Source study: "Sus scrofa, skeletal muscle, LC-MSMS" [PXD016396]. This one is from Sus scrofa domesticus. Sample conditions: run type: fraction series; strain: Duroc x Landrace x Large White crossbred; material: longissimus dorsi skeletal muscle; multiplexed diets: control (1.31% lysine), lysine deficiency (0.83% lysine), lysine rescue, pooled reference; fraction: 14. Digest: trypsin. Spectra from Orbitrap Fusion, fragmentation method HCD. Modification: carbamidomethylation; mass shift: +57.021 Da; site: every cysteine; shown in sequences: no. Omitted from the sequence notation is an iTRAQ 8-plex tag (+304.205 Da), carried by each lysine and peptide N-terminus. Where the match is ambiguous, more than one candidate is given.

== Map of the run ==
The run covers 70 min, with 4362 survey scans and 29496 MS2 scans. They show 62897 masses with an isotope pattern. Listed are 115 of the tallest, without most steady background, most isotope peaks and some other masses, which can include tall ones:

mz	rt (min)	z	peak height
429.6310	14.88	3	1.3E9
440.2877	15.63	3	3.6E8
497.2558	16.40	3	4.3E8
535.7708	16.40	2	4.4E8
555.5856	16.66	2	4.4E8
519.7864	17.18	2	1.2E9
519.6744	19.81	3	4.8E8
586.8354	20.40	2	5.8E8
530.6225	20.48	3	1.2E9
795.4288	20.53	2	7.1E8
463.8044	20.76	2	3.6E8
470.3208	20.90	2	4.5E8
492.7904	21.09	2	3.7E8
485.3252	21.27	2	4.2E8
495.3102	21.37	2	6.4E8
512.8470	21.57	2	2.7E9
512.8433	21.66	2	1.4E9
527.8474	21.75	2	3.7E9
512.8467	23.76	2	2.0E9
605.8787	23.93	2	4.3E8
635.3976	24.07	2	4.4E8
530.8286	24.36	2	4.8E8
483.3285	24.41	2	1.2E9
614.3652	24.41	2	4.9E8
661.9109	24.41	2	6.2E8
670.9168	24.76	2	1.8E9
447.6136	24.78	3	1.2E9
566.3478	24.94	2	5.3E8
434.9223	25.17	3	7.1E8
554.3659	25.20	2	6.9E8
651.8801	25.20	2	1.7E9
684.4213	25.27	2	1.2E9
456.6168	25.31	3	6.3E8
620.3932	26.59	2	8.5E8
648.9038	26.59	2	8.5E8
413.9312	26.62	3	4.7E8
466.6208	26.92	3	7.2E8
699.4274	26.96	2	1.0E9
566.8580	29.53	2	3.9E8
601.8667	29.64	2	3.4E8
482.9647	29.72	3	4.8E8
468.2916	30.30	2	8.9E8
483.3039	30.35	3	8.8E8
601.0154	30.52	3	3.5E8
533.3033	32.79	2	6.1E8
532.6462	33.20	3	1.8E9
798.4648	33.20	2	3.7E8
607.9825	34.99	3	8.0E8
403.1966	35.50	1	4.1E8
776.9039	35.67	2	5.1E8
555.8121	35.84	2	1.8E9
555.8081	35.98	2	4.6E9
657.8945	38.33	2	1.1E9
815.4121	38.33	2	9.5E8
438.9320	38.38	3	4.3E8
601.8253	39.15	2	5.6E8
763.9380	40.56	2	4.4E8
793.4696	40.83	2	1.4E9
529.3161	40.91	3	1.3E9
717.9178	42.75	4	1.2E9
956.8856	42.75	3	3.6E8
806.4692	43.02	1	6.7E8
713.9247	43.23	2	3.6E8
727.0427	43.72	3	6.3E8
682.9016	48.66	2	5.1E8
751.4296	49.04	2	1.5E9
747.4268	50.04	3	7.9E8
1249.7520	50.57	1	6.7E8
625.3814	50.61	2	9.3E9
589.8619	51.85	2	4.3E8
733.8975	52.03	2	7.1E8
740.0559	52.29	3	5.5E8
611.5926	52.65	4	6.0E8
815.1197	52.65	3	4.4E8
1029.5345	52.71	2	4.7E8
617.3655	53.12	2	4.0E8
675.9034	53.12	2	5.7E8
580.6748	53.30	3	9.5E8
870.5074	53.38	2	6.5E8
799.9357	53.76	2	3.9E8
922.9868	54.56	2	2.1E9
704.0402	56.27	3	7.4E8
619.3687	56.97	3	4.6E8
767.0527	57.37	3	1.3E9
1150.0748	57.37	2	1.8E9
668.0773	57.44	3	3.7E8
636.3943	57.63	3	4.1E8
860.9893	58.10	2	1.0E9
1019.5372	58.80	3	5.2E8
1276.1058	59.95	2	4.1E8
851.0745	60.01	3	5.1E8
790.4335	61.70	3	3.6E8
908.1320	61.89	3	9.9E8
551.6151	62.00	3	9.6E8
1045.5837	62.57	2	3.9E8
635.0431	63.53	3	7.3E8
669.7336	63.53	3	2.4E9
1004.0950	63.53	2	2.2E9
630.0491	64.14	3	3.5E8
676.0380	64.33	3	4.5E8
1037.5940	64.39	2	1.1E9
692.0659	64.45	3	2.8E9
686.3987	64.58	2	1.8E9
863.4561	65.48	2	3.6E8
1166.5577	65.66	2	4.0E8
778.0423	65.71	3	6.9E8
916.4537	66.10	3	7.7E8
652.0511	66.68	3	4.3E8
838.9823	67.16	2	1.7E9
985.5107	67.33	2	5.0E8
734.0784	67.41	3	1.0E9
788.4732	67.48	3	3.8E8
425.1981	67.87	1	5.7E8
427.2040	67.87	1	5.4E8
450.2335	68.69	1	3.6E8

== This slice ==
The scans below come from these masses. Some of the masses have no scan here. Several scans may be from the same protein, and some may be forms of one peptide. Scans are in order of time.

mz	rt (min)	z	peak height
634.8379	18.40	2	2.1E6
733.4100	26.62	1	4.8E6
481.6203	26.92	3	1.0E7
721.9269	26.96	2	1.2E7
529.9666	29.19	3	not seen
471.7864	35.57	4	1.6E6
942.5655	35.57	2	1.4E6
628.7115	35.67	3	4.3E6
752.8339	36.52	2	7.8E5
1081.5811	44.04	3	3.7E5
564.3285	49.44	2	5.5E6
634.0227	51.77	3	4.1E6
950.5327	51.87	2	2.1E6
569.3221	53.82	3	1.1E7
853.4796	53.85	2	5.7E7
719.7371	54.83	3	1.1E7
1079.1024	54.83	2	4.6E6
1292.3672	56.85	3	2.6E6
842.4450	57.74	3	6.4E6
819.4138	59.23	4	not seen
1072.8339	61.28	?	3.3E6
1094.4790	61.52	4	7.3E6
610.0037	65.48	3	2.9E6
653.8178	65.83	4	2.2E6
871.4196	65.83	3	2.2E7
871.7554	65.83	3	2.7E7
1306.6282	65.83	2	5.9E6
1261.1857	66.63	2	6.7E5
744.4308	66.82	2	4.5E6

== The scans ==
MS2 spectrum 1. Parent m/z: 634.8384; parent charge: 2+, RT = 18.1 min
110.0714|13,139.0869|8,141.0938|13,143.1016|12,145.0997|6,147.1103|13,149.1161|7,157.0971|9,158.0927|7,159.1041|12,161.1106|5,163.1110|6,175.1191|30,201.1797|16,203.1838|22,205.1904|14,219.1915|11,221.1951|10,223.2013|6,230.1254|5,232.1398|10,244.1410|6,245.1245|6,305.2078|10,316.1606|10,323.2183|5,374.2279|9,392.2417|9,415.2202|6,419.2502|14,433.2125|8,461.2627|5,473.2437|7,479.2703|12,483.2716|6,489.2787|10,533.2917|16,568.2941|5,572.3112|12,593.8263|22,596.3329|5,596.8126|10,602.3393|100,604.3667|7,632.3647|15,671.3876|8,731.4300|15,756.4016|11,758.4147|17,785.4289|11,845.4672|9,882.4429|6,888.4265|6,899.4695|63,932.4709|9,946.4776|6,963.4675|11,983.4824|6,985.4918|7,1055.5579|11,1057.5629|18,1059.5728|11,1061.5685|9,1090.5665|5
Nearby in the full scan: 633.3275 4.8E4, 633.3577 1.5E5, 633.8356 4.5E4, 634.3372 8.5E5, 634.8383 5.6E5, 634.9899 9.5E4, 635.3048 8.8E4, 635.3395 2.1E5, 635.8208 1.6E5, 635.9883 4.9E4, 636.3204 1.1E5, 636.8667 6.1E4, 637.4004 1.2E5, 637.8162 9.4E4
Peak assignments: nothing assigned
Match: unidentified

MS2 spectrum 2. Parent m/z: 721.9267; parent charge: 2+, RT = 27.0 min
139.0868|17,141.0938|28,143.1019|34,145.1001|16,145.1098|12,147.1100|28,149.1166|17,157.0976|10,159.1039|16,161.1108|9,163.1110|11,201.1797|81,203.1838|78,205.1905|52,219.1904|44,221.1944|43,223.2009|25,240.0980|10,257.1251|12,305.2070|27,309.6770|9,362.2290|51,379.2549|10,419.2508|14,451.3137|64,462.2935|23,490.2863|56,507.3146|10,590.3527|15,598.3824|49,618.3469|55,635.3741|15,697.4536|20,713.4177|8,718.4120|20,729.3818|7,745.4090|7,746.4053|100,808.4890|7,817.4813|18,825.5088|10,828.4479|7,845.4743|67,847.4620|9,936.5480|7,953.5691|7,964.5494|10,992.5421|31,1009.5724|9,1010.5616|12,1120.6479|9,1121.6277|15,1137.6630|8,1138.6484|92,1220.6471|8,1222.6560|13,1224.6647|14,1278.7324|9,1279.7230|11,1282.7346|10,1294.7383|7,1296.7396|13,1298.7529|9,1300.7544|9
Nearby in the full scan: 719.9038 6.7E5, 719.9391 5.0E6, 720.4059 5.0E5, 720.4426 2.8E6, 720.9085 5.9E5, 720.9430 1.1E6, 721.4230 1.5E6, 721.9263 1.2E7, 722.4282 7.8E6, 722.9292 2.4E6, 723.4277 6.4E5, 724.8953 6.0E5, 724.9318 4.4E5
Peak assignments:
| m/z | ion |
|---|---|
| 451.3137 | y1 +K |
| 598.3824 | y2 +F |
| 697.4536 | y3 +V |
| 825.5088 | y4 +Q |
| 953.5691 | y5 +Q |
| 362.2290 | b1 +G |
| 490.2863 | b2 +Q |
| 618.3469 | b3 +Q |
| 746.4053 | b4 +Q |
| 845.4743 | b5 +V |
| 992.5421 | b6 +F |
| 808.4890 | y4-NH3 |
| 936.5480 | y5-NH3 |
| 729.3818 | b4-NH3 |
| 828.4479 | b5-NH3 |
| 462.2935 | a2 |
| 590.3527 | a3 |
| 718.4120 | a4 |
| 817.4813 | a5 |
| 964.5494 | a6 |
| 713.4177 | precursor-NH3++ |
Match: GQQQVFK (almost certain)

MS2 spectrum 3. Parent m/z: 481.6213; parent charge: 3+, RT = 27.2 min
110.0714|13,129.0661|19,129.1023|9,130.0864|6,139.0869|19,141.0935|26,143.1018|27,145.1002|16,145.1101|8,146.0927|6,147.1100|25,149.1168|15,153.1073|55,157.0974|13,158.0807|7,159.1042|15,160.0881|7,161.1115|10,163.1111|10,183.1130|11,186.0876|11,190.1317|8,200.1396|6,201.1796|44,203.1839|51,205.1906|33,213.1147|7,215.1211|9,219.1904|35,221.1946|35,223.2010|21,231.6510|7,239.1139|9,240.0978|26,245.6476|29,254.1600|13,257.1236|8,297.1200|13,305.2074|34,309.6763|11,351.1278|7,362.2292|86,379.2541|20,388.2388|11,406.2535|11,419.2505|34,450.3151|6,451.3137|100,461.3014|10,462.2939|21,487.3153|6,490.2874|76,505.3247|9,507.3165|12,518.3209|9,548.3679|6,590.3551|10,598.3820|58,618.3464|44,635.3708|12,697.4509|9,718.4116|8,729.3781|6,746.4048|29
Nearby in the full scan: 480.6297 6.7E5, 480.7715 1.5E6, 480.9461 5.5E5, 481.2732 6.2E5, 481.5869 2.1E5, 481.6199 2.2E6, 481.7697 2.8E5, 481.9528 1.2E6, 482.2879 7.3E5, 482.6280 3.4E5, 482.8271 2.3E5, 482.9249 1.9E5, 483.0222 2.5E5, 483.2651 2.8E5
The same neutral mass as scan 2, at another charge and at about the same time. Shared peaks include scan 2's b1, b2, b3, b4, y1, y2 and y3.
Peak assignments:
| m/z | ion |
|---|---|
| 451.3137 | y1 +K |
| 598.3820 | y2 +F |
| 697.4509 | y3 +V |
| 362.2292 | b1 +G |
| 490.2874 | b2 +Q |
| 618.3464 | b3 +Q |
| 746.4048 | b4 +Q |
| 729.3781 | b4-NH3 |
| 462.2939 | a2 |
| 590.3551 | a3 |
| 718.4116 | a4 |
| 305.2074 | intact tag |
Match: GQQQVFK (almost certain)

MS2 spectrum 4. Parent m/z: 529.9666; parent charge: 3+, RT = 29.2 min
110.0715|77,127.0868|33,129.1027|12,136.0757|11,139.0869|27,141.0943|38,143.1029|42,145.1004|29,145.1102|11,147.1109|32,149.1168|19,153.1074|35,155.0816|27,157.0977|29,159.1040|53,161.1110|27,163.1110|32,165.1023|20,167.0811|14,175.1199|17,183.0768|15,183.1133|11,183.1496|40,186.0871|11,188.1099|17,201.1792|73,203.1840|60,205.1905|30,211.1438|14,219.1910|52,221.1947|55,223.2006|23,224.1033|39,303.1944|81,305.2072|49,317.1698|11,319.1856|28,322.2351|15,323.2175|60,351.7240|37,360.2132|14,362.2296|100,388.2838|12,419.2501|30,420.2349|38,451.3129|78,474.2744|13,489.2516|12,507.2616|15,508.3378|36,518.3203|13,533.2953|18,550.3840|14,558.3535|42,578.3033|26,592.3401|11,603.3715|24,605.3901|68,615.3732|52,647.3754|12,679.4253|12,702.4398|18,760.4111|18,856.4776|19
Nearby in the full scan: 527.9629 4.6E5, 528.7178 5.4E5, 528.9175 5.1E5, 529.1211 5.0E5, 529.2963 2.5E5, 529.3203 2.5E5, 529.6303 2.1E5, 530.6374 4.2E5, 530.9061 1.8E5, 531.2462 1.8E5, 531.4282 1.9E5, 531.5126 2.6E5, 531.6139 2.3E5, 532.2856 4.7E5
Peak assignments: nothing assigned
Match: no reliable match

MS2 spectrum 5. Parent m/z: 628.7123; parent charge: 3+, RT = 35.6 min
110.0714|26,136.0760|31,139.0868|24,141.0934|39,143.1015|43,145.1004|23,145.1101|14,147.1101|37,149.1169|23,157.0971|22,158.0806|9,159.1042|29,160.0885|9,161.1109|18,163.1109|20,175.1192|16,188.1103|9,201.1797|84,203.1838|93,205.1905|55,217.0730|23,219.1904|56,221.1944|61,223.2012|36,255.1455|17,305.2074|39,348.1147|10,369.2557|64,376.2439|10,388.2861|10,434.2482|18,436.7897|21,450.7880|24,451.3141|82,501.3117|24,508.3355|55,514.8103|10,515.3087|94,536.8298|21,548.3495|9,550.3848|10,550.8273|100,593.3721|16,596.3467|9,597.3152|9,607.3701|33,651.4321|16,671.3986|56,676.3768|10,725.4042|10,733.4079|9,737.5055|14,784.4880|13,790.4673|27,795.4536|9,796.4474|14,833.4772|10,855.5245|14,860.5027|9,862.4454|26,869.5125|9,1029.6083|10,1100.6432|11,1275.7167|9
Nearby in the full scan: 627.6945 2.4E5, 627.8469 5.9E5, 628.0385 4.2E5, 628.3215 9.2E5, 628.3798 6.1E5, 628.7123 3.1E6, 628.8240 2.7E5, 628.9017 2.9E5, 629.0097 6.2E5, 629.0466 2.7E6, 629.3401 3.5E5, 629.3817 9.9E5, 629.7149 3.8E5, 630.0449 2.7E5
Peak assignments:
| m/z | ion |
|---|---|
| 451.3141 | y1 +K |
| 508.3355 | y2 +G |
| 671.3986 | y3 +Y |
| 784.4880 | y4 +I |
| 855.5245 | y5 +A |
| 737.5055 | b1 +K |
| 369.2557 | b1++ |
| 450.7880 | b2++ +Y |
| 1029.6083 | b3 +E |
| 515.3087 | b3++ |
| 1100.6432 | b4 +A |
| 550.8273 | b4++ |
| 607.3701 | b5++ +I |
| 136.0760 | immonium Y |
| 305.2074 | intact tag |
Match: KYEAIYGK (almost certain)

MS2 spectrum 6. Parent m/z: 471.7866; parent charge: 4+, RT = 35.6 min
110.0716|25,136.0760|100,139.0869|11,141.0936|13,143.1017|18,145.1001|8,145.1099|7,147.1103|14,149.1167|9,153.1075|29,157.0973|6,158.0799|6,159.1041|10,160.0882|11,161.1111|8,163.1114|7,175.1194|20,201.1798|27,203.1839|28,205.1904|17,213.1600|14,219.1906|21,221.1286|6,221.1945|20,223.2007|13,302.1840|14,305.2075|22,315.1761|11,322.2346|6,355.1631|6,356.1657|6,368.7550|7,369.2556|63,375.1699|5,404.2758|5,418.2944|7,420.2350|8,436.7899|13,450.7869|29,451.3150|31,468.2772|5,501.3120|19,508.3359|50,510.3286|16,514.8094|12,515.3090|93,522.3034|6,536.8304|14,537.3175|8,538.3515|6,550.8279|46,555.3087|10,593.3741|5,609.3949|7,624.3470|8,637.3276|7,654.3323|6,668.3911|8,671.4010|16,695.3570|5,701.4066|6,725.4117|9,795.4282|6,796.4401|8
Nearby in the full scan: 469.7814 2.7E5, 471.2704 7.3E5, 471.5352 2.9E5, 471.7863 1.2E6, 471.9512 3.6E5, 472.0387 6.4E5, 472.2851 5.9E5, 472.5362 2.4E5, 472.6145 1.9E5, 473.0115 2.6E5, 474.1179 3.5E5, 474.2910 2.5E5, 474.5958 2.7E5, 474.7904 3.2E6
Same neutral mass as scan 5, at another charge and at about the same time. Shared peaks include scan 5's b1++, b2++, b3++, b4++, y1, y2 and y3.
Peak assignments:
| m/z | ion |
|---|---|
| 451.3150 | y1 +K |
| 508.3359 | y2 +G |
| 671.4010 | y3 +Y |
| 369.2556 | b1++ +K |
| 450.7869 | b2++ +Y |
| 515.3090 | b3++ +E |
| 550.8279 | b4++ +A |
| 136.0760 | immonium Y |
Match: KYEAIYGK (almost certain)

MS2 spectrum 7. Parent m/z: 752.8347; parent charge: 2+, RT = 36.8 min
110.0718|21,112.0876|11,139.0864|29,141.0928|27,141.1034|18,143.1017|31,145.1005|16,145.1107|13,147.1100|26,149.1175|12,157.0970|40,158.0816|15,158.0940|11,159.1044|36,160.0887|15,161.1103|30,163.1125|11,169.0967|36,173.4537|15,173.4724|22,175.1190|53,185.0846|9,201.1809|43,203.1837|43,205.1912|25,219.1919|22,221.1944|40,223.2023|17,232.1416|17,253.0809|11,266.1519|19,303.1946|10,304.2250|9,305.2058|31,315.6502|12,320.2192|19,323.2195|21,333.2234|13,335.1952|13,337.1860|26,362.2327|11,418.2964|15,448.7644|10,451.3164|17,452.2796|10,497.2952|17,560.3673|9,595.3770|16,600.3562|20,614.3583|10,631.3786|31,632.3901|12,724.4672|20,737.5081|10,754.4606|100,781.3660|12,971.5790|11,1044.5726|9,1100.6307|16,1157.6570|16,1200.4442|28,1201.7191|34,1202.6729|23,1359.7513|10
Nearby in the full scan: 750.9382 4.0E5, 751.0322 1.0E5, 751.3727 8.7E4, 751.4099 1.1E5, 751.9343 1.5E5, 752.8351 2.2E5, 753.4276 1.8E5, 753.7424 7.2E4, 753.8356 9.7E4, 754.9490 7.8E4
Peak assignments: nothing assigned
Match: unidentified

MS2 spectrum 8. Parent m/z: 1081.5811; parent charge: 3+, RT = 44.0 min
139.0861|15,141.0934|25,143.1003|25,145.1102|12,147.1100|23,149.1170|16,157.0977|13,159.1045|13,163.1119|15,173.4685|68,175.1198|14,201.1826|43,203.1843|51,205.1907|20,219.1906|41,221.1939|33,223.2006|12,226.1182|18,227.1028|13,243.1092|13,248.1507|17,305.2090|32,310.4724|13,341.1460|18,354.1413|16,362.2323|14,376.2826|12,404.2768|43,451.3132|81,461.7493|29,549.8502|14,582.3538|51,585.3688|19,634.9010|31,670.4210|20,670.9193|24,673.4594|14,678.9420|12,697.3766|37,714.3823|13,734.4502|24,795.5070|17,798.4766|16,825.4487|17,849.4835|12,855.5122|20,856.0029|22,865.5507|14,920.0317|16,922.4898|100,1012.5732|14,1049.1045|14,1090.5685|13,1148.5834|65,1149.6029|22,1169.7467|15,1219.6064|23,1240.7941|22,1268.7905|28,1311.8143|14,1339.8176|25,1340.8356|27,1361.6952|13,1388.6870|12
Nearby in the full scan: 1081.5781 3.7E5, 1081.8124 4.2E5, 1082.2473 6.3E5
Peak assignments:
| m/z | ion |
|---|---|
| 451.3132 | y1 +K |
| 582.3538 | y2 +M |
| 697.3766 | y3 +D |
| 825.4487 | y4 +Q |
| 922.4898 | y5 +P |
| 461.7493 | y5++ |
| 1148.5834 | y7 +PE |
| 1219.6064 | y8 +A |
| 404.2768 | b1 +V |
| 673.4594 | b3 +LR |
| 549.8502 | b7++ |
| 1169.7467 | b8 +A |
| 585.3688 | b8++ |
| 1268.7905 | b9 +V |
| 634.9010 | b9++ |
| 1339.8176 | b10 +A |
| 670.4210 | b10++ |
| 734.4502 | b11++ +Q |
| 798.4766 | b12++ +Q |
| 855.5122 | b13++ +N |
| 1012.5732 | b16++ +QGE |
| 1388.6870 | y10-NH3 |
| 376.2826 | a1 |
| 1240.7941 | a9 |
| 226.1182 | int. PQ |
| 227.1028 | int. PE |
| 243.1092 | int. QN |
| 341.1460 | int. PQD |
| 305.2090 | intact tag |
| 670.9193 | b10++ isotope |
Match: VLRPQVTAVAQQNQGEAPEPQDMK (almost certain)

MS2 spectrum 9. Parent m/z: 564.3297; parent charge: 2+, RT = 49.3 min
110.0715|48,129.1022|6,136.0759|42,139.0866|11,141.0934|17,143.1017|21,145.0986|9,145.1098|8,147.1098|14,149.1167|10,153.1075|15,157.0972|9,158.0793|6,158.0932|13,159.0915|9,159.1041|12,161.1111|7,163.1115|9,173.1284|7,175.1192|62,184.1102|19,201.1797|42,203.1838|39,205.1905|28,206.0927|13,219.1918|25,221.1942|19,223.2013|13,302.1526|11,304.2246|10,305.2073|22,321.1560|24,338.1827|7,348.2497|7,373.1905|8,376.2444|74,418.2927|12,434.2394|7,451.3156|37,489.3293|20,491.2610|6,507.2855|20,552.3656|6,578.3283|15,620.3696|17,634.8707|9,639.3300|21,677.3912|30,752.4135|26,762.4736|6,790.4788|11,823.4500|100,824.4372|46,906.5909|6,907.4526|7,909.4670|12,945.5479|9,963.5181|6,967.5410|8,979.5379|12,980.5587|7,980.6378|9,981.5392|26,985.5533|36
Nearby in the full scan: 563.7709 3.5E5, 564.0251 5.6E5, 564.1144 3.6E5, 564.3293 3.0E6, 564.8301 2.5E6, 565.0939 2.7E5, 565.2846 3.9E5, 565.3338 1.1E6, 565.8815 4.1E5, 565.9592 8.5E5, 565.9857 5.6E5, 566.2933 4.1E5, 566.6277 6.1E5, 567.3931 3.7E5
Peak assignments:
| m/z | ion |
|---|---|
| 175.1192 | y1 +R |
| 338.1827 | y2 +Y |
| 639.3300 | y5 +MGL |
| 752.4135 | y6 +L |
| 376.2444 | b1 +A |
| 489.3293 | b2 +L |
| 620.3696 | b3 +M |
| 677.3912 | b4 +G |
| 790.4788 | b5 +L |
| 158.0932 | y1-NH3 |
| 321.1560 | y2-NH3 |
| 434.2394 | y3-NH3 |
| 491.2610 | y4-NH3 |
| 348.2497 | a1 |
| 302.1526 | int. LMG |
| 136.0759 | immonium Y |
Match: ALMGLYR (almost certain)

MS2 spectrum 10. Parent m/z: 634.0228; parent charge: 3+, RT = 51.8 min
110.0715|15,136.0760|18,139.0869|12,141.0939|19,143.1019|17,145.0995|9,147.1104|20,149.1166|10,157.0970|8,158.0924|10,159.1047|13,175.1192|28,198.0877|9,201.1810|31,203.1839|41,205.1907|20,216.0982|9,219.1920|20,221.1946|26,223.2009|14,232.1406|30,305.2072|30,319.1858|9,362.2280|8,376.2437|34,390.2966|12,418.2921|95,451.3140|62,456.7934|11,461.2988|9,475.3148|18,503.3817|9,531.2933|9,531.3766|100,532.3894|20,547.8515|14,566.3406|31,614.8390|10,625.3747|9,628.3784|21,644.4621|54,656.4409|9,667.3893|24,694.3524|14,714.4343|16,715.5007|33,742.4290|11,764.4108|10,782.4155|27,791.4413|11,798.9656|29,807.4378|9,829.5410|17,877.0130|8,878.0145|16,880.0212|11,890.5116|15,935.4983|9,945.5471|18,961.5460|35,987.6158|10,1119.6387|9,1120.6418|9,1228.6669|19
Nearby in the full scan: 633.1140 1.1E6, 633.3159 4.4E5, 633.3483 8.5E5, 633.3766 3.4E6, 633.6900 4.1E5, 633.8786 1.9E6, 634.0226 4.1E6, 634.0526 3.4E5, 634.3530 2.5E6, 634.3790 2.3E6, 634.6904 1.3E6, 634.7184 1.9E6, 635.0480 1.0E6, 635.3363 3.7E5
Peak assignments:
| m/z | ion |
|---|---|
| 451.3140 | y1 +K |
| 566.3406 | y2 +D |
| 667.3893 | y3 +T |
| 782.4155 | y4 +D |
| 418.2921 | b1 +I |
| 531.3766 | b2 +L |
| 644.4621 | b3 +I |
| 715.5007 | b4 +A |
| 829.5410 | b5 +N |
| 987.6158 | b7 +TG |
| 764.4108 | y4-H2O |
| 390.2966 | a1 |
| 503.3817 | a2 |
Match: ILIANTGMDTDK (almost certain)

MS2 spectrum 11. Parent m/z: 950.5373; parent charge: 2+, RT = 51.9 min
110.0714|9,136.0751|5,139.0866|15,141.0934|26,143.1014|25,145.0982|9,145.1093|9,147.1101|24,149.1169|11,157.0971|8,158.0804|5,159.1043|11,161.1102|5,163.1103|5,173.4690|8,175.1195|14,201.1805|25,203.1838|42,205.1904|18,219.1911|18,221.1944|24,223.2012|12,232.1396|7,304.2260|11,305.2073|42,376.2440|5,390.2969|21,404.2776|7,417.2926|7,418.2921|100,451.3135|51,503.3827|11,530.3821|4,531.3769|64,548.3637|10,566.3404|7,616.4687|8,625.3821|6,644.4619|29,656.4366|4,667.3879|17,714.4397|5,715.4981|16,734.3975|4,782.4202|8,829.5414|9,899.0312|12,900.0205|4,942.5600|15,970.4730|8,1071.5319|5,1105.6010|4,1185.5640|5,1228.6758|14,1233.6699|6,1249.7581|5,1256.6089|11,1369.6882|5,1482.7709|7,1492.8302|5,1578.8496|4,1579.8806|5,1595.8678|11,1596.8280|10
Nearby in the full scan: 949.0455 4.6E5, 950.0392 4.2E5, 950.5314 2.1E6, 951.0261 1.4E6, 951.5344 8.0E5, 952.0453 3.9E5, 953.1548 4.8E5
The same neutral mass as scan 10, in a different charge state and at about the same time. Shared peaks include that scan's b2, b3, b4, b5, y1, y2, y3 and y4.
Peak assignments:
| m/z | ion |
|---|---|
| 451.3135 | y1 +K |
| 566.3404 | y2 +D |
| 667.3879 | y3 +T |
| 782.4202 | y4 +D |
| 970.4730 | y6 +GM |
| 1071.5319 | y7 +T |
| 1185.5640 | y8 +N |
| 1256.6089 | y9 +A |
| 1369.6882 | y10 +I |
| 1482.7709 | y11 +L |
| 418.2921 | b1 +I |
| 531.3769 | b2 +L |
| 644.4619 | b3 +I |
| 715.4981 | b4 +A |
| 829.5414 | b5 +N |
| 1233.6699 | b9 |
| 390.2969 | a1 |
| 503.3827 | a2 |
| 616.4687 | a3 |
Match: ILIANTGMDTDK (almost certain)

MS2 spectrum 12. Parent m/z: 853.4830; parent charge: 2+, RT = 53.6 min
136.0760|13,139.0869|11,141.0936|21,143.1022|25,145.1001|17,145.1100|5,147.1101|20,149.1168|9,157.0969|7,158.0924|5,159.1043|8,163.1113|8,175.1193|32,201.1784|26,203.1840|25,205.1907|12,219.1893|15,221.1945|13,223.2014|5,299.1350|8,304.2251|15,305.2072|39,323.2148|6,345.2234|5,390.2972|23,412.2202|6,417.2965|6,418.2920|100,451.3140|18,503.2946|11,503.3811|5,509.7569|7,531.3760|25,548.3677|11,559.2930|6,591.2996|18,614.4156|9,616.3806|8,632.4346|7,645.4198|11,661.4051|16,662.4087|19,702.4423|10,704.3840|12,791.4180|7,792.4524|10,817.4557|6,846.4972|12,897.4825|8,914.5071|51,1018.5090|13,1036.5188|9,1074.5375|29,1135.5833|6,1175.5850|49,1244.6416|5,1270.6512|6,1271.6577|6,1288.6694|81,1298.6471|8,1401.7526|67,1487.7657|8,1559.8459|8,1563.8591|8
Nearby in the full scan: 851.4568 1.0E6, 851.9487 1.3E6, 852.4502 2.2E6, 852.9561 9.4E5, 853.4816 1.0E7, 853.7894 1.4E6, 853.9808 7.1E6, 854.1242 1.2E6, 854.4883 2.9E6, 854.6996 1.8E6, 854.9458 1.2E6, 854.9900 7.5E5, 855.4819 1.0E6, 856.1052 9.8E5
Peak assignments:
| m/z | ion |
|---|---|
| 175.1193 | y1 +R |
| 345.2234 | y3 +GL |
| 503.2946 | y5 +GT |
| 616.3806 | y6 +L |
| 817.4557 | y8 +SN |
| 914.5071 | y9 +P |
| 1074.5375 | y10 +C |
| 1175.5850 | y11 +T |
| 1288.6694 | y12 +L |
| 418.2920 | b1 +I |
| 531.3760 | b2 +L |
| 632.4346 | b3 +T |
| 792.4524 | b4 +C |
| 158.0924 | y1-NH3 |
| 897.4825 | y9-NH3 |
| 1270.6512 | y12-H2O |
| 1271.6577 | y12-NH3 |
| 614.4156 | b3-H2O |
| 1401.7526 | b11-NH3 |
| 390.2972 | a1 |
| 503.3811 | a2 |
| 299.1350 | int. PSN |
| 412.2202 | int. PSNL |
Match: ILTCPSNLGTGLR (almost certain)

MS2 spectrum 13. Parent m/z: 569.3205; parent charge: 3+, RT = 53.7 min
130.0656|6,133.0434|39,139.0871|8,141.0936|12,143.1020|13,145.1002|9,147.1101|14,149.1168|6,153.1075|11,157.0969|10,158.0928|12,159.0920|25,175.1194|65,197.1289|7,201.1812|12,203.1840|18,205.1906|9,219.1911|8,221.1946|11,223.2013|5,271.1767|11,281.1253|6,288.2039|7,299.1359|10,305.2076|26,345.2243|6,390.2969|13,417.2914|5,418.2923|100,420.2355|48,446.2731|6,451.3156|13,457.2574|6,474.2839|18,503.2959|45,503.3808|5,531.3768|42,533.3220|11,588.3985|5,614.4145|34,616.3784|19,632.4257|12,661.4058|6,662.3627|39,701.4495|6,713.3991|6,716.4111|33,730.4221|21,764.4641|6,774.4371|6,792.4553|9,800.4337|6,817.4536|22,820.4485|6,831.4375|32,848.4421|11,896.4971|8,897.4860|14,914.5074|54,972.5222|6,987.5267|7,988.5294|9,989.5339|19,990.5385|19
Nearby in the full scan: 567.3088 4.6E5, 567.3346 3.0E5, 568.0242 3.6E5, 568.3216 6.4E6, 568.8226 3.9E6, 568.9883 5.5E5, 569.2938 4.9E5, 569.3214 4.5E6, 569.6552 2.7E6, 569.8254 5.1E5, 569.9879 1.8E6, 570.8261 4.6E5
Same neutral mass as scan 12, in a different charge state and at about the same time. Recurring here: scan 12's b3, b4, y1, y3, y5, y6, y8 and y9.
Peak assignments:
| m/z | ion |
|---|---|
| 175.1194 | y1 +R |
| 288.2039 | y2 +L |
| 345.2243 | y3 +G |
| 446.2731 | y4 +T |
| 503.2959 | y5 +G |
| 616.3784 | y6 +L |
| 730.4221 | y7 +N |
| 817.4536 | y8 +S |
| 914.5074 | y9 +P |
| 418.2923 | b1 +I |
| 531.3768 | b2 +L |
| 632.4257 | b3 +T |
| 792.4553 | b4 +C |
| 158.0928 | y1-NH3 |
| 271.1767 | y2-NH3 |
| 713.3991 | y7-NH3 |
| 800.4337 | y8-NH3 |
| 896.4971 | y9-H2O |
| 897.4860 | y9-NH3 |
| 614.4145 | b3-H2O |
| 503.3808 | a2 |
| 764.4641 | a4 |
| 281.1253 | int. PSN-H2O |
| 299.1359 | int. PSN |
| 133.0434 | immonium C(cam) |
Match: ILTCPSNLGTGLR (almost certain)

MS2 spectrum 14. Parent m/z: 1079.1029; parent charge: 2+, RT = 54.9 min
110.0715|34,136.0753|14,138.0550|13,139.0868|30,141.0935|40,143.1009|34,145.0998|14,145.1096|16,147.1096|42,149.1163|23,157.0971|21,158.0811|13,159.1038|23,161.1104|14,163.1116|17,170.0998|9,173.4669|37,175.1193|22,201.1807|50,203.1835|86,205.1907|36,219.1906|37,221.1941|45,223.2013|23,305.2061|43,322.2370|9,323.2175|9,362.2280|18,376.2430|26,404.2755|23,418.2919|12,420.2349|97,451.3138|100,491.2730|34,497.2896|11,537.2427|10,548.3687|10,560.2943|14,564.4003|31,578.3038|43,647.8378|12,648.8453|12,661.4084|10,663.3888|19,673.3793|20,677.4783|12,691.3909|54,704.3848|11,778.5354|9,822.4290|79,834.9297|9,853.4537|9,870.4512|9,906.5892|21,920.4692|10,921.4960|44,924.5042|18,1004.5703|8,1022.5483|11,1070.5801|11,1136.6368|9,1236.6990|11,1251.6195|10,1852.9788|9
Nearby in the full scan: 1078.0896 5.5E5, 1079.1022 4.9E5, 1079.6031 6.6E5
Peak assignments:
| m/z | ion |
|---|---|
| 451.3138 | y1 +K |
| 564.4003 | y2 +L |
| 677.4783 | y3 +I |
| 778.5354 | y4 +T |
| 906.5892 | y6 +GA |
| 1236.6990 | y9 +TND |
| 420.2349 | b1 +D |
| 491.2730 | b2 +A |
| 578.3038 | b3 +S |
| 691.3909 | b4 +L |
| 822.4290 | b5 +M |
| 921.4960 | b6 +V |
| 1022.5483 | b7 +T |
| 1251.6195 | b9 +ND |
| 1004.5703 | y7-NH3 |
| 560.2943 | b3-H2O |
| 673.3793 | b4-H2O |
| 1070.5801 | precursor-NH3++ |
Match: DASLMVTNDGATILK (almost certain)

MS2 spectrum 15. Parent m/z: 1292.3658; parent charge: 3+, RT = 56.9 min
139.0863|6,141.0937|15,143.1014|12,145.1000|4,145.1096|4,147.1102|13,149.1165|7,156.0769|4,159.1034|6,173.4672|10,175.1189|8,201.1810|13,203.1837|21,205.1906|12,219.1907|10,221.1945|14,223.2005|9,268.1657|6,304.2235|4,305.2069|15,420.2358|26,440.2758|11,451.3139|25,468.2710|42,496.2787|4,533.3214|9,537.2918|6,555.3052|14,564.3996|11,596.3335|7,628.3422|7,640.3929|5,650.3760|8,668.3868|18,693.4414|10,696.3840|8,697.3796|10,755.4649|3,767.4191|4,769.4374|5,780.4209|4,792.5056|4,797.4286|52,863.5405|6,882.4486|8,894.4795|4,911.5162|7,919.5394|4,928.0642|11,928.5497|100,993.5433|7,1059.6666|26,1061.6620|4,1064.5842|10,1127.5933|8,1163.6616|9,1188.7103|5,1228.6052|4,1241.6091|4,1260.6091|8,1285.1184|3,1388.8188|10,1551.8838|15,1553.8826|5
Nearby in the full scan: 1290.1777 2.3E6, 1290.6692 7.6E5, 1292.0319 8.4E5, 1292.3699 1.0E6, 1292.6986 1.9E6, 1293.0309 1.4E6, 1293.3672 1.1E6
Peak assignments: nothing assigned
Match: no reliable match

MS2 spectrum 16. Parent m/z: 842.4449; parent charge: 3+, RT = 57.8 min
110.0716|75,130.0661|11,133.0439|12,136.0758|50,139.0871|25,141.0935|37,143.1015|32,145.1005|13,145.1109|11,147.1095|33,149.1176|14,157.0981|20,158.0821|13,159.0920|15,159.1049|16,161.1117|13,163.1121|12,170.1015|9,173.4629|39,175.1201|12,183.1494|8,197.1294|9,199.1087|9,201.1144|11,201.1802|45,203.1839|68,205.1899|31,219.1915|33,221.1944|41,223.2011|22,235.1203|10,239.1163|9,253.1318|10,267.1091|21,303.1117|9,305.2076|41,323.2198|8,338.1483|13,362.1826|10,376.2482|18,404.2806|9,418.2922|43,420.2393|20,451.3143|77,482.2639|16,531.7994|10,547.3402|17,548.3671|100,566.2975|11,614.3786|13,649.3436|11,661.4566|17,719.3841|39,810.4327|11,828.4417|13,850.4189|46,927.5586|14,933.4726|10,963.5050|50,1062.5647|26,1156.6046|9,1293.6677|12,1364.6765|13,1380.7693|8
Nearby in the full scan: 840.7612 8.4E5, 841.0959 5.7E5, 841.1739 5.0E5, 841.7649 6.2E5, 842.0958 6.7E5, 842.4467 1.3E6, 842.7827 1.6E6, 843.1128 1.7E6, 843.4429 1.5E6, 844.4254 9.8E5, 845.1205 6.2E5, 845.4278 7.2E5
Peak assignments:
| m/z | ion |
|---|---|
| 451.3143 | y1 +K |
| 548.3671 | y2 +P |
| 661.4566 | y3 +L |
| 927.5586 | y5 +HE |
| 418.2922 | b1 +I |
| 547.3402 | b2 +E |
| 719.3841 | b4 +GD |
| 850.4189 | b5 +M |
| 963.5050 | b6 +I |
| 1062.5647 | b7 +V |
| 1293.6677 | b9 +CA |
| 1364.6765 | b10 +A |
| 303.1117 | int. CAA |
| 110.0716 | immonium H |
| 136.0758 | immonium Y |
Match: IEGDMIVCAAYAHELPK (almost certain)

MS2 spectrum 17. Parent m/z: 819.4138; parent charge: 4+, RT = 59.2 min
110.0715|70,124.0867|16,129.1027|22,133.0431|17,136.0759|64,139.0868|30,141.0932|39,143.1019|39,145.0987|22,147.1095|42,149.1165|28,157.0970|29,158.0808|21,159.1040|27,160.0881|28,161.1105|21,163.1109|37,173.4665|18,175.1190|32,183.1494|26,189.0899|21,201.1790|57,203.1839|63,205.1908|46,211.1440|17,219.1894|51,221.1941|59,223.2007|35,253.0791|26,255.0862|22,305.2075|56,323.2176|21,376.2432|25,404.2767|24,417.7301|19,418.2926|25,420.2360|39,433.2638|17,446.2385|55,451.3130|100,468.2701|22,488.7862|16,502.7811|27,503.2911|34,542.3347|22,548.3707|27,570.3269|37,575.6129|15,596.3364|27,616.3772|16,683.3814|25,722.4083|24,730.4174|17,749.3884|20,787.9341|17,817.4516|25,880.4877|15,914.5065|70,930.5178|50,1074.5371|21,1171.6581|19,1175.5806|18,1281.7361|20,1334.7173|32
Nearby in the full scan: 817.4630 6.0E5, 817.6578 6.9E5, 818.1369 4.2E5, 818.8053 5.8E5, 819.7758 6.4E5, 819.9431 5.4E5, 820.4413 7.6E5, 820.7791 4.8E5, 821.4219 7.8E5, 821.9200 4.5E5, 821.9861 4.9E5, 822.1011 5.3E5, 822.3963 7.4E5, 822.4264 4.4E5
Compared with scan 12, the neutral mass is about 1568.67 Da heavier. Shared peaks include that scan's y1, y5, y6, y8, y9, y10 and y11.
Peak assignments:
| m/z | ion |
|---|---|
| 175.1190 | y1 +R |
| 503.2911 | y5 |
| 616.3772 | y6 +L |
| 730.4174 | y7 +N |
| 817.4516 | y8 +S |
| 914.5065 | y9 +P |
| 1074.5371 | y10 +C |
| 1175.5806 | y11 +T |
| 133.0431 | immonium C(cam) |
| 136.0759 | immonium Y |
Match: GWEFMWNERLGYILTCPSNLGTGLR (more likely than not) / N(+0.98)YEFM(+15.99)WNPHLGYILTCPSNLGTGLR (less likely)

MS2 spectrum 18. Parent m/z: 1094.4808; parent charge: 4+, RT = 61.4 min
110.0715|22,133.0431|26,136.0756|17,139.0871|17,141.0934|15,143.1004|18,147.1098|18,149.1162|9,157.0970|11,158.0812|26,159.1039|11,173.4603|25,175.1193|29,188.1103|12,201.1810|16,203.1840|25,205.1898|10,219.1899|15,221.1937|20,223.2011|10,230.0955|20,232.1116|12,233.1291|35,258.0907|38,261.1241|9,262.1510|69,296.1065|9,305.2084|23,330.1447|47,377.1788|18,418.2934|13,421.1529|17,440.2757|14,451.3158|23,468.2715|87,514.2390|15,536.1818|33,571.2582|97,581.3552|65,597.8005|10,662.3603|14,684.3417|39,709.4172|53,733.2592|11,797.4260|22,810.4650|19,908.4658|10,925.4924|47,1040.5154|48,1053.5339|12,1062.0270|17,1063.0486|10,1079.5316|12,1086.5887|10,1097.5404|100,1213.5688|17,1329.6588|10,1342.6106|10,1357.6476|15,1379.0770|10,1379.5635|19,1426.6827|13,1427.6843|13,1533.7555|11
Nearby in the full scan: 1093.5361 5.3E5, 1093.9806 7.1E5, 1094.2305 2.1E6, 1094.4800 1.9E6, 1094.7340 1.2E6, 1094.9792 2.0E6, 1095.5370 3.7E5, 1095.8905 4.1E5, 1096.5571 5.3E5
Peak assignments:
| m/z | ion |
|---|---|
| 175.1193 | y1 +R |
| 262.1510 | y2 +S |
| 377.1788 | y3 +D |
| 514.2390 | y4 +H |
| 571.2582 | y5 +G |
| 684.3417 | y6 +I |
| 797.4260 | y7 +L |
| 1053.5339 | y9 +QQ |
| 1213.5688 | y10 +C |
| 1342.6106 | y11 +E |
| 1379.0770 | y23++ |
| 468.2715 | b1 +Y |
| 581.3552 | b2 +I |
| 709.4172 | b3 +Q |
| 810.4650 | b4 +T |
| 925.4924 | b5 +D |
| 1040.5154 | b6 +N(+0.98) |
| 1097.5404 | b7 +G |
| 1357.6476 | b9 +PY |
| 908.4658 | b5-NH3 |
| 1079.5316 | b7-H2O |
| 440.2757 | a1 |
| 1329.6588 | a9 |
| 230.0955 | int. PC-CO |
| 233.1291 | int. PY-CO |
| 258.0907 | int. PC |
| 261.1241 | int. PY |
| 421.1529 | int. PYC |
| 536.1818 | int. PCYD |
| 110.0715 | immonium H |
| 133.0431 | immonium C(cam) |
| 136.0756 | immonium Y |
Match: YIQTDN(+0.98)GPYCVPCYDNTFANTCAECQQLIGHDSR at M+2 (highly likely)

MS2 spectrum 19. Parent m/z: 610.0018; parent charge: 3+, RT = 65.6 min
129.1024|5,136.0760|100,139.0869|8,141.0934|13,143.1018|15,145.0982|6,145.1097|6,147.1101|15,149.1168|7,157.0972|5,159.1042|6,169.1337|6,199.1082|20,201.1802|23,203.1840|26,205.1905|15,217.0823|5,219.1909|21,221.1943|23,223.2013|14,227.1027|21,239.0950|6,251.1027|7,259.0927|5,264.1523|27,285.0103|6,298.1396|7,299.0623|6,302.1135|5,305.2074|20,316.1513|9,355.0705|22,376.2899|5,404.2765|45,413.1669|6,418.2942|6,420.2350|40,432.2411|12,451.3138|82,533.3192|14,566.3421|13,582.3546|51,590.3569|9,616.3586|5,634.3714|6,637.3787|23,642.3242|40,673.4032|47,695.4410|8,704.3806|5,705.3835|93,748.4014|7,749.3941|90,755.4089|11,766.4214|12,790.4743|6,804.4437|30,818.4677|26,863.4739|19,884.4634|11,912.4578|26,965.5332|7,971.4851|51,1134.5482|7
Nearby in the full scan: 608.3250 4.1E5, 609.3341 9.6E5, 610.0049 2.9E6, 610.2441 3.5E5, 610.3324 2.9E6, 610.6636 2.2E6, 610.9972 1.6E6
Peak assignments:
| m/z | ion |
|---|---|
| 451.3138 | y1 +K |
| 566.3421 | y2 +D |
| 637.3787 | y3 +A |
| 766.4214 | y4 +E |
| 863.4739 | y5 +P |
| 432.2411 | y5++ |
| 404.2765 | b1 +V |
| 590.3569 | b2 +W |
| 705.3835 | b3 +D |
| 818.4677 | b4 +L |
| 965.5332 | b5 +F |
| 749.3941 | y4-NH3 |
| 790.4743 | a4 |
| 298.1396 | int. PEA |
| 413.1669 | int. PEAD |
Match: VWDLFPEADK (almost certain)

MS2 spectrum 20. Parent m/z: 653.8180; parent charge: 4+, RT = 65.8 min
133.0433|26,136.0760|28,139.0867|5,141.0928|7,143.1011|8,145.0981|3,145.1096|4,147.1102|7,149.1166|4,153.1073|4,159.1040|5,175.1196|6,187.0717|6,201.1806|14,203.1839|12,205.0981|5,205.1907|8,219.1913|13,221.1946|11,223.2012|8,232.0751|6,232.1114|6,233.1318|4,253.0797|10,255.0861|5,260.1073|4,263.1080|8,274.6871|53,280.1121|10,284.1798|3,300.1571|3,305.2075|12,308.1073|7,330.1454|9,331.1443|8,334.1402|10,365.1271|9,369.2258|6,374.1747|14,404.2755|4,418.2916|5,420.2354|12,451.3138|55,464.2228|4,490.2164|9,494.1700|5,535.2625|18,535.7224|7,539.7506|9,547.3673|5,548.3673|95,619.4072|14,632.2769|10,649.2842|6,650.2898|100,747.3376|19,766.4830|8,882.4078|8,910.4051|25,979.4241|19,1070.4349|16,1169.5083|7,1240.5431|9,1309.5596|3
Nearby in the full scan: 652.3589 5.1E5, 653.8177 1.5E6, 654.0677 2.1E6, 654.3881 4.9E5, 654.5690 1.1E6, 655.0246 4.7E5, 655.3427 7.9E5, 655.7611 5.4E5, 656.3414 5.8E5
Peak assignments:
| m/z | ion |
|---|---|
| 451.3138 | y1 +K |
| 548.3673 | y2 +P |
| 274.6871 | y2++ |
| 619.4072 | y3 +A |
| 766.4830 | y4 +F |
| 420.2354 | b1 +D |
| 535.2625 | b2 +D |
| 650.2898 | b3 +D |
| 747.3376 | b4 +P |
| 910.4051 | b5 +Y |
| 1070.4349 | b6 +C |
| 1169.5083 | b7 +V |
| 1240.5431 | b8 +A |
| 632.2769 | b3-H2O |
| 882.4078 | a5 |
| 187.0717 | int. GE |
| 205.0981 | int. FG |
| 232.0751 | int. AC |
| 232.1114 | int. CV-CO |
| 260.1073 | int. CV |
| 280.1121 | int. CF-CO |
| 308.1073 | int. CF |
| 331.1443 | int. CVA |
| 334.1402 | int. FGE |
| 365.1271 | int. CFG |
| 494.1700 | int. CFGE |
| 133.0433 | immonium C(cam) |
| 136.0760 | immonium Y |
Match: DDDPYCVACFGELFAPK (almost certain)

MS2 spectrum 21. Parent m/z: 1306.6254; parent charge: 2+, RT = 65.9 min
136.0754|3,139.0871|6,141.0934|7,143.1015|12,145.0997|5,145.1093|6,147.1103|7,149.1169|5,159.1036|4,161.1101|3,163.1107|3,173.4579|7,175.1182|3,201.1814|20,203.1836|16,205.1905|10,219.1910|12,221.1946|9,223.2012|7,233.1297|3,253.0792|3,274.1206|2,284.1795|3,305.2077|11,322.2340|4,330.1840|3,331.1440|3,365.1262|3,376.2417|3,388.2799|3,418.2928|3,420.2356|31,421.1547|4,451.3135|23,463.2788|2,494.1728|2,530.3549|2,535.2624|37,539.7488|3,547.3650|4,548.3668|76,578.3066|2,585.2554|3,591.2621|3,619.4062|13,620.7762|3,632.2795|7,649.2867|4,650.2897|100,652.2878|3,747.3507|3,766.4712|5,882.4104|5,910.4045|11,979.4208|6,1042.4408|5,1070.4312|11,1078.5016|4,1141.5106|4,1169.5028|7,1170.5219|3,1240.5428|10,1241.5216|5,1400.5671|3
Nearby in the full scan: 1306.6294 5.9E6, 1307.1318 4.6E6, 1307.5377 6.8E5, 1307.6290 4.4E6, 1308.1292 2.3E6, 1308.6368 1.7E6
Same neutral mass as scan 20, in a different charge state and at about the same time. Shared peaks include scan 20's b5, b6, b7, b8, y1, y2, y3 and y4.
Peak assignments:
| m/z | ion |
|---|---|
| 451.3135 | y1 +K |
| 548.3668 | y2 +P |
| 619.4062 | y3 +A |
| 766.4712 | y4 +F |
| 420.2356 | b1 +D |
| 535.2624 | b2 +D |
| 650.2897 | b3 +D |
| 910.4045 | b5 +PY |
| 1070.4312 | b6 +C |
| 1169.5028 | b7 +V |
| 1240.5428 | b8 +A |
| 1400.5671 | b9 +C |
| 530.3549 | y2-H2O |
| 632.2795 | b3-H2O |
| 882.4104 | a5 |
| 1042.4408 | a6 |
| 1141.5106 | a7 |
| 331.1440 | int. CVA |
| 365.1262 | int. CFG |
| 421.1547 | int. PYC |
| 136.0754 | immonium Y |
Match: DDDPYCVACFGELFAPK (almost certain)

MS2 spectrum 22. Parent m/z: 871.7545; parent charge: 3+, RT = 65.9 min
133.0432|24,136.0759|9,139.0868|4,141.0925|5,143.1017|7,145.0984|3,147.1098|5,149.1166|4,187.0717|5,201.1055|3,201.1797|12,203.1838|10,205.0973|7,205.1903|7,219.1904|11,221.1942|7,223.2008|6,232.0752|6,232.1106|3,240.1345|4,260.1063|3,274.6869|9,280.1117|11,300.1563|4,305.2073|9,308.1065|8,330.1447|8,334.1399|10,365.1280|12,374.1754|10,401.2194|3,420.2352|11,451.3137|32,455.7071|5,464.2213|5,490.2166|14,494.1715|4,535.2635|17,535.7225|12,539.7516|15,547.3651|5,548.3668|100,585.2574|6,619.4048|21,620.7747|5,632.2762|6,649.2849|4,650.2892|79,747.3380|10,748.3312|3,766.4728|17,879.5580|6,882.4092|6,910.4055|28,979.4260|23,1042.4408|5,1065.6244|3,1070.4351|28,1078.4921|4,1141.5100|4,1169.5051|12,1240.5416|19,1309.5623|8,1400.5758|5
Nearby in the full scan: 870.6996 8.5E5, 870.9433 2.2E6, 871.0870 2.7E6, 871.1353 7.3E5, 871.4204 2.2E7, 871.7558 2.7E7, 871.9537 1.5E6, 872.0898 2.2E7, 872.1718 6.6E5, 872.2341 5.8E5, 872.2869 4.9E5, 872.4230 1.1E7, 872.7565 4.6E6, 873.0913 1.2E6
Peak assignments:
| m/z | ion |
|---|---|
| 451.3137 | y1 +K |
| 548.3668 | y2 +P |
| 274.6869 | y2++ |
| 619.4048 | y3 +A |
| 766.4728 | y4 +F |
| 879.5580 | y5 +L |
| 1065.6244 | y7 +GE |
| 420.2352 | b1 +D |
| 535.2635 | b2 +D |
| 650.2892 | b3 +D |
| 747.3380 | b4 +P |
| 910.4055 | b5 +Y |
| 1070.4351 | b6 +C |
| 1169.5051 | b7 +V |
| 1240.5416 | b8 +A |
| 1400.5758 | b9 +C |
| 632.2762 | b3-H2O |
| 882.4092 | a5 |
| 1042.4408 | a6 |
| 1141.5100 | a7 |
| 187.0717 | int. GE |
| 205.0973 | int. FG |
| 232.0752 | int. AC |
| 232.1106 | int. CV-CO |
| 260.1063 | int. CV |
| 280.1117 | int. CF-CO |
| 300.1563 | int. GEL |
| 308.1065 | int. CF |
| 334.1399 | int. FGE |
| 365.1280 | int. CFG |
| 494.1715 | int. CFGE |
| 133.0432 | immonium C(cam) |
| 136.0759 | immonium Y |
Match: DDDPYCVACFGELFAPK at M+1 (almost certain)

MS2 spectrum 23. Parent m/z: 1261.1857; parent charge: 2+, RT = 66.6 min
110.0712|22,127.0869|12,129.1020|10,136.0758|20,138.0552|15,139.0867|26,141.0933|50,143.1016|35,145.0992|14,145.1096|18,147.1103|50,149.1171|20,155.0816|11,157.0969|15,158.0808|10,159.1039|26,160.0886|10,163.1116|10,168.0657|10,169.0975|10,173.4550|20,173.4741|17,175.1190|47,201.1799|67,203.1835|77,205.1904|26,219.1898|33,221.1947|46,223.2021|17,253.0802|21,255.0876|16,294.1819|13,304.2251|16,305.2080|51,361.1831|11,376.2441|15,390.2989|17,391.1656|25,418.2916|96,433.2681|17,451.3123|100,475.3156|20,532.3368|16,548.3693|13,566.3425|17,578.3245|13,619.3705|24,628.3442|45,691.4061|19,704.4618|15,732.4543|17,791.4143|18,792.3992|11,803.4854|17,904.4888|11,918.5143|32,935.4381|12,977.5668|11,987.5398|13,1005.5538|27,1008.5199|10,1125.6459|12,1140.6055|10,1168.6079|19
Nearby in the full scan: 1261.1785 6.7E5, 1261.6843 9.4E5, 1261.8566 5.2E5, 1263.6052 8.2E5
Peak assignments:
| m/z | ion |
|---|---|
| 451.3123 | y1 +K |
| 566.3425 | y2 +D |
| 1125.6459 | y7 |
| 418.2916 | b1 +L |
| 475.3156 | b2 +G |
| 532.3368 | b3 +G |
| 619.3705 | b4 +S |
| 732.4543 | b5 +L |
| 803.4854 | b6 +A |
| 918.5143 | b7 +D |
| 1005.5538 | b8 +S |
| 1168.6079 | b9 +Y |
| 987.5398 | b8-H2O |
| 390.2989 | a1 |
| 704.4618 | a5 |
| 136.0758 | immonium Y |
Match: LGGSLADSYLDEGFLLDK (almost certain)

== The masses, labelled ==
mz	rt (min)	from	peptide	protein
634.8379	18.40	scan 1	unassigned	-
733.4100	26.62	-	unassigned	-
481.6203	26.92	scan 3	GQQQVFK	HADHA
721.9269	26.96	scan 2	GQQQVFK	HADHA
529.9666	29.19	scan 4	unassigned	-
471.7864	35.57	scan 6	KYEAIYGK	HADHA
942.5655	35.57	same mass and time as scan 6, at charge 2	KYEAIYGK	HADHA
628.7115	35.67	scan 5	KYEAIYGK	HADHA
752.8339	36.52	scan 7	unassigned	-
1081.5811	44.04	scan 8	VLRPQVTAVAQQNQGEAPEPQDMK	Cytoplasmic dynein 1 heavy chain 1 (A0A480ITF4)
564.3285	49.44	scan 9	ALMGLYR	HADHA
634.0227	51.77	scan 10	ILIANTGMDTDK	CCT2
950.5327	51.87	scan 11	ILIANTGMDTDK	CCT2
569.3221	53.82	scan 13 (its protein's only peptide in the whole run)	ILTCPSNLGTGLR	CKB (or a close relative) (rests on one peptide)
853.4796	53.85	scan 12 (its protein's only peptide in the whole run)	ILTCPSNLGTGLR	CKB (or a close relative) (rests on one peptide)
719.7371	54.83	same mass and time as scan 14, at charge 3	DASLMVTNDGATILK	CCT2
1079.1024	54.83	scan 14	DASLMVTNDGATILK	CCT2
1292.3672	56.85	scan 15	unassigned	-
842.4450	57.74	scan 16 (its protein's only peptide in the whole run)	IEGDMIVCAAYAHELPK	Large ribosomal subunit protein uL18 (A0A8D0TQL2) (rests on one peptide)
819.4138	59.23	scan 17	GWEFMWNERLGYILTCPSNLGTGLR (uncertain)	-
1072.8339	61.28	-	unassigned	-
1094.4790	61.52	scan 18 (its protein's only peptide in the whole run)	YIQTDN(+0.98)GPYCVPCYDNTFANTCAECQQLIGHDSR at M+2	FHL3 (rests on one peptide)
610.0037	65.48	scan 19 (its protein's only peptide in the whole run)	VWDLFPEADK	EIF3C (rests on one peptide)
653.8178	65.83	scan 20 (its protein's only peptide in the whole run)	DDDPYCVACFGELFAPK	FHL3 (rests on one peptide)
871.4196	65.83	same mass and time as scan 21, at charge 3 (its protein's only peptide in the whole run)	DDDPYCVACFGELFAPK	FHL3 (rests on one peptide)
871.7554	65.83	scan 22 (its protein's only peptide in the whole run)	DDDPYCVACFGELFAPK at M+1	FHL3 (rests on one peptide)
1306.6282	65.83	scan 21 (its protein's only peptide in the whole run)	DDDPYCVACFGELFAPK	FHL3 (rests on one peptide)
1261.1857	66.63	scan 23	LGGSLADSYLDEGFLLDK	CCT2
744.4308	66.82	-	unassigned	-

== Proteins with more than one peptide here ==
- Scans 2, 3, 5, 6 and 9: 3 peptides of Trifunctional enzyme subunit alpha, mitochondrial (HADHA, Q29554). These scans cover residues 338-344, 400-406 and 735-742 of its 763 residues.
- Scans 10, 11, 14 and 23: 3 peptides of T-complex protein 1 subunit beta (CCT2, A0A8D1SFY2). These scans cover residues 67-81, 214-231 and 246-257 of its 544 residues.
- Scans 18, 20, 21 and 22: 2 peptides of Four and a half LIM domains protein 3 (FHL3, A0A8D1PED3). These scans cover residues 29-62 and 214-230 of its 290 residues.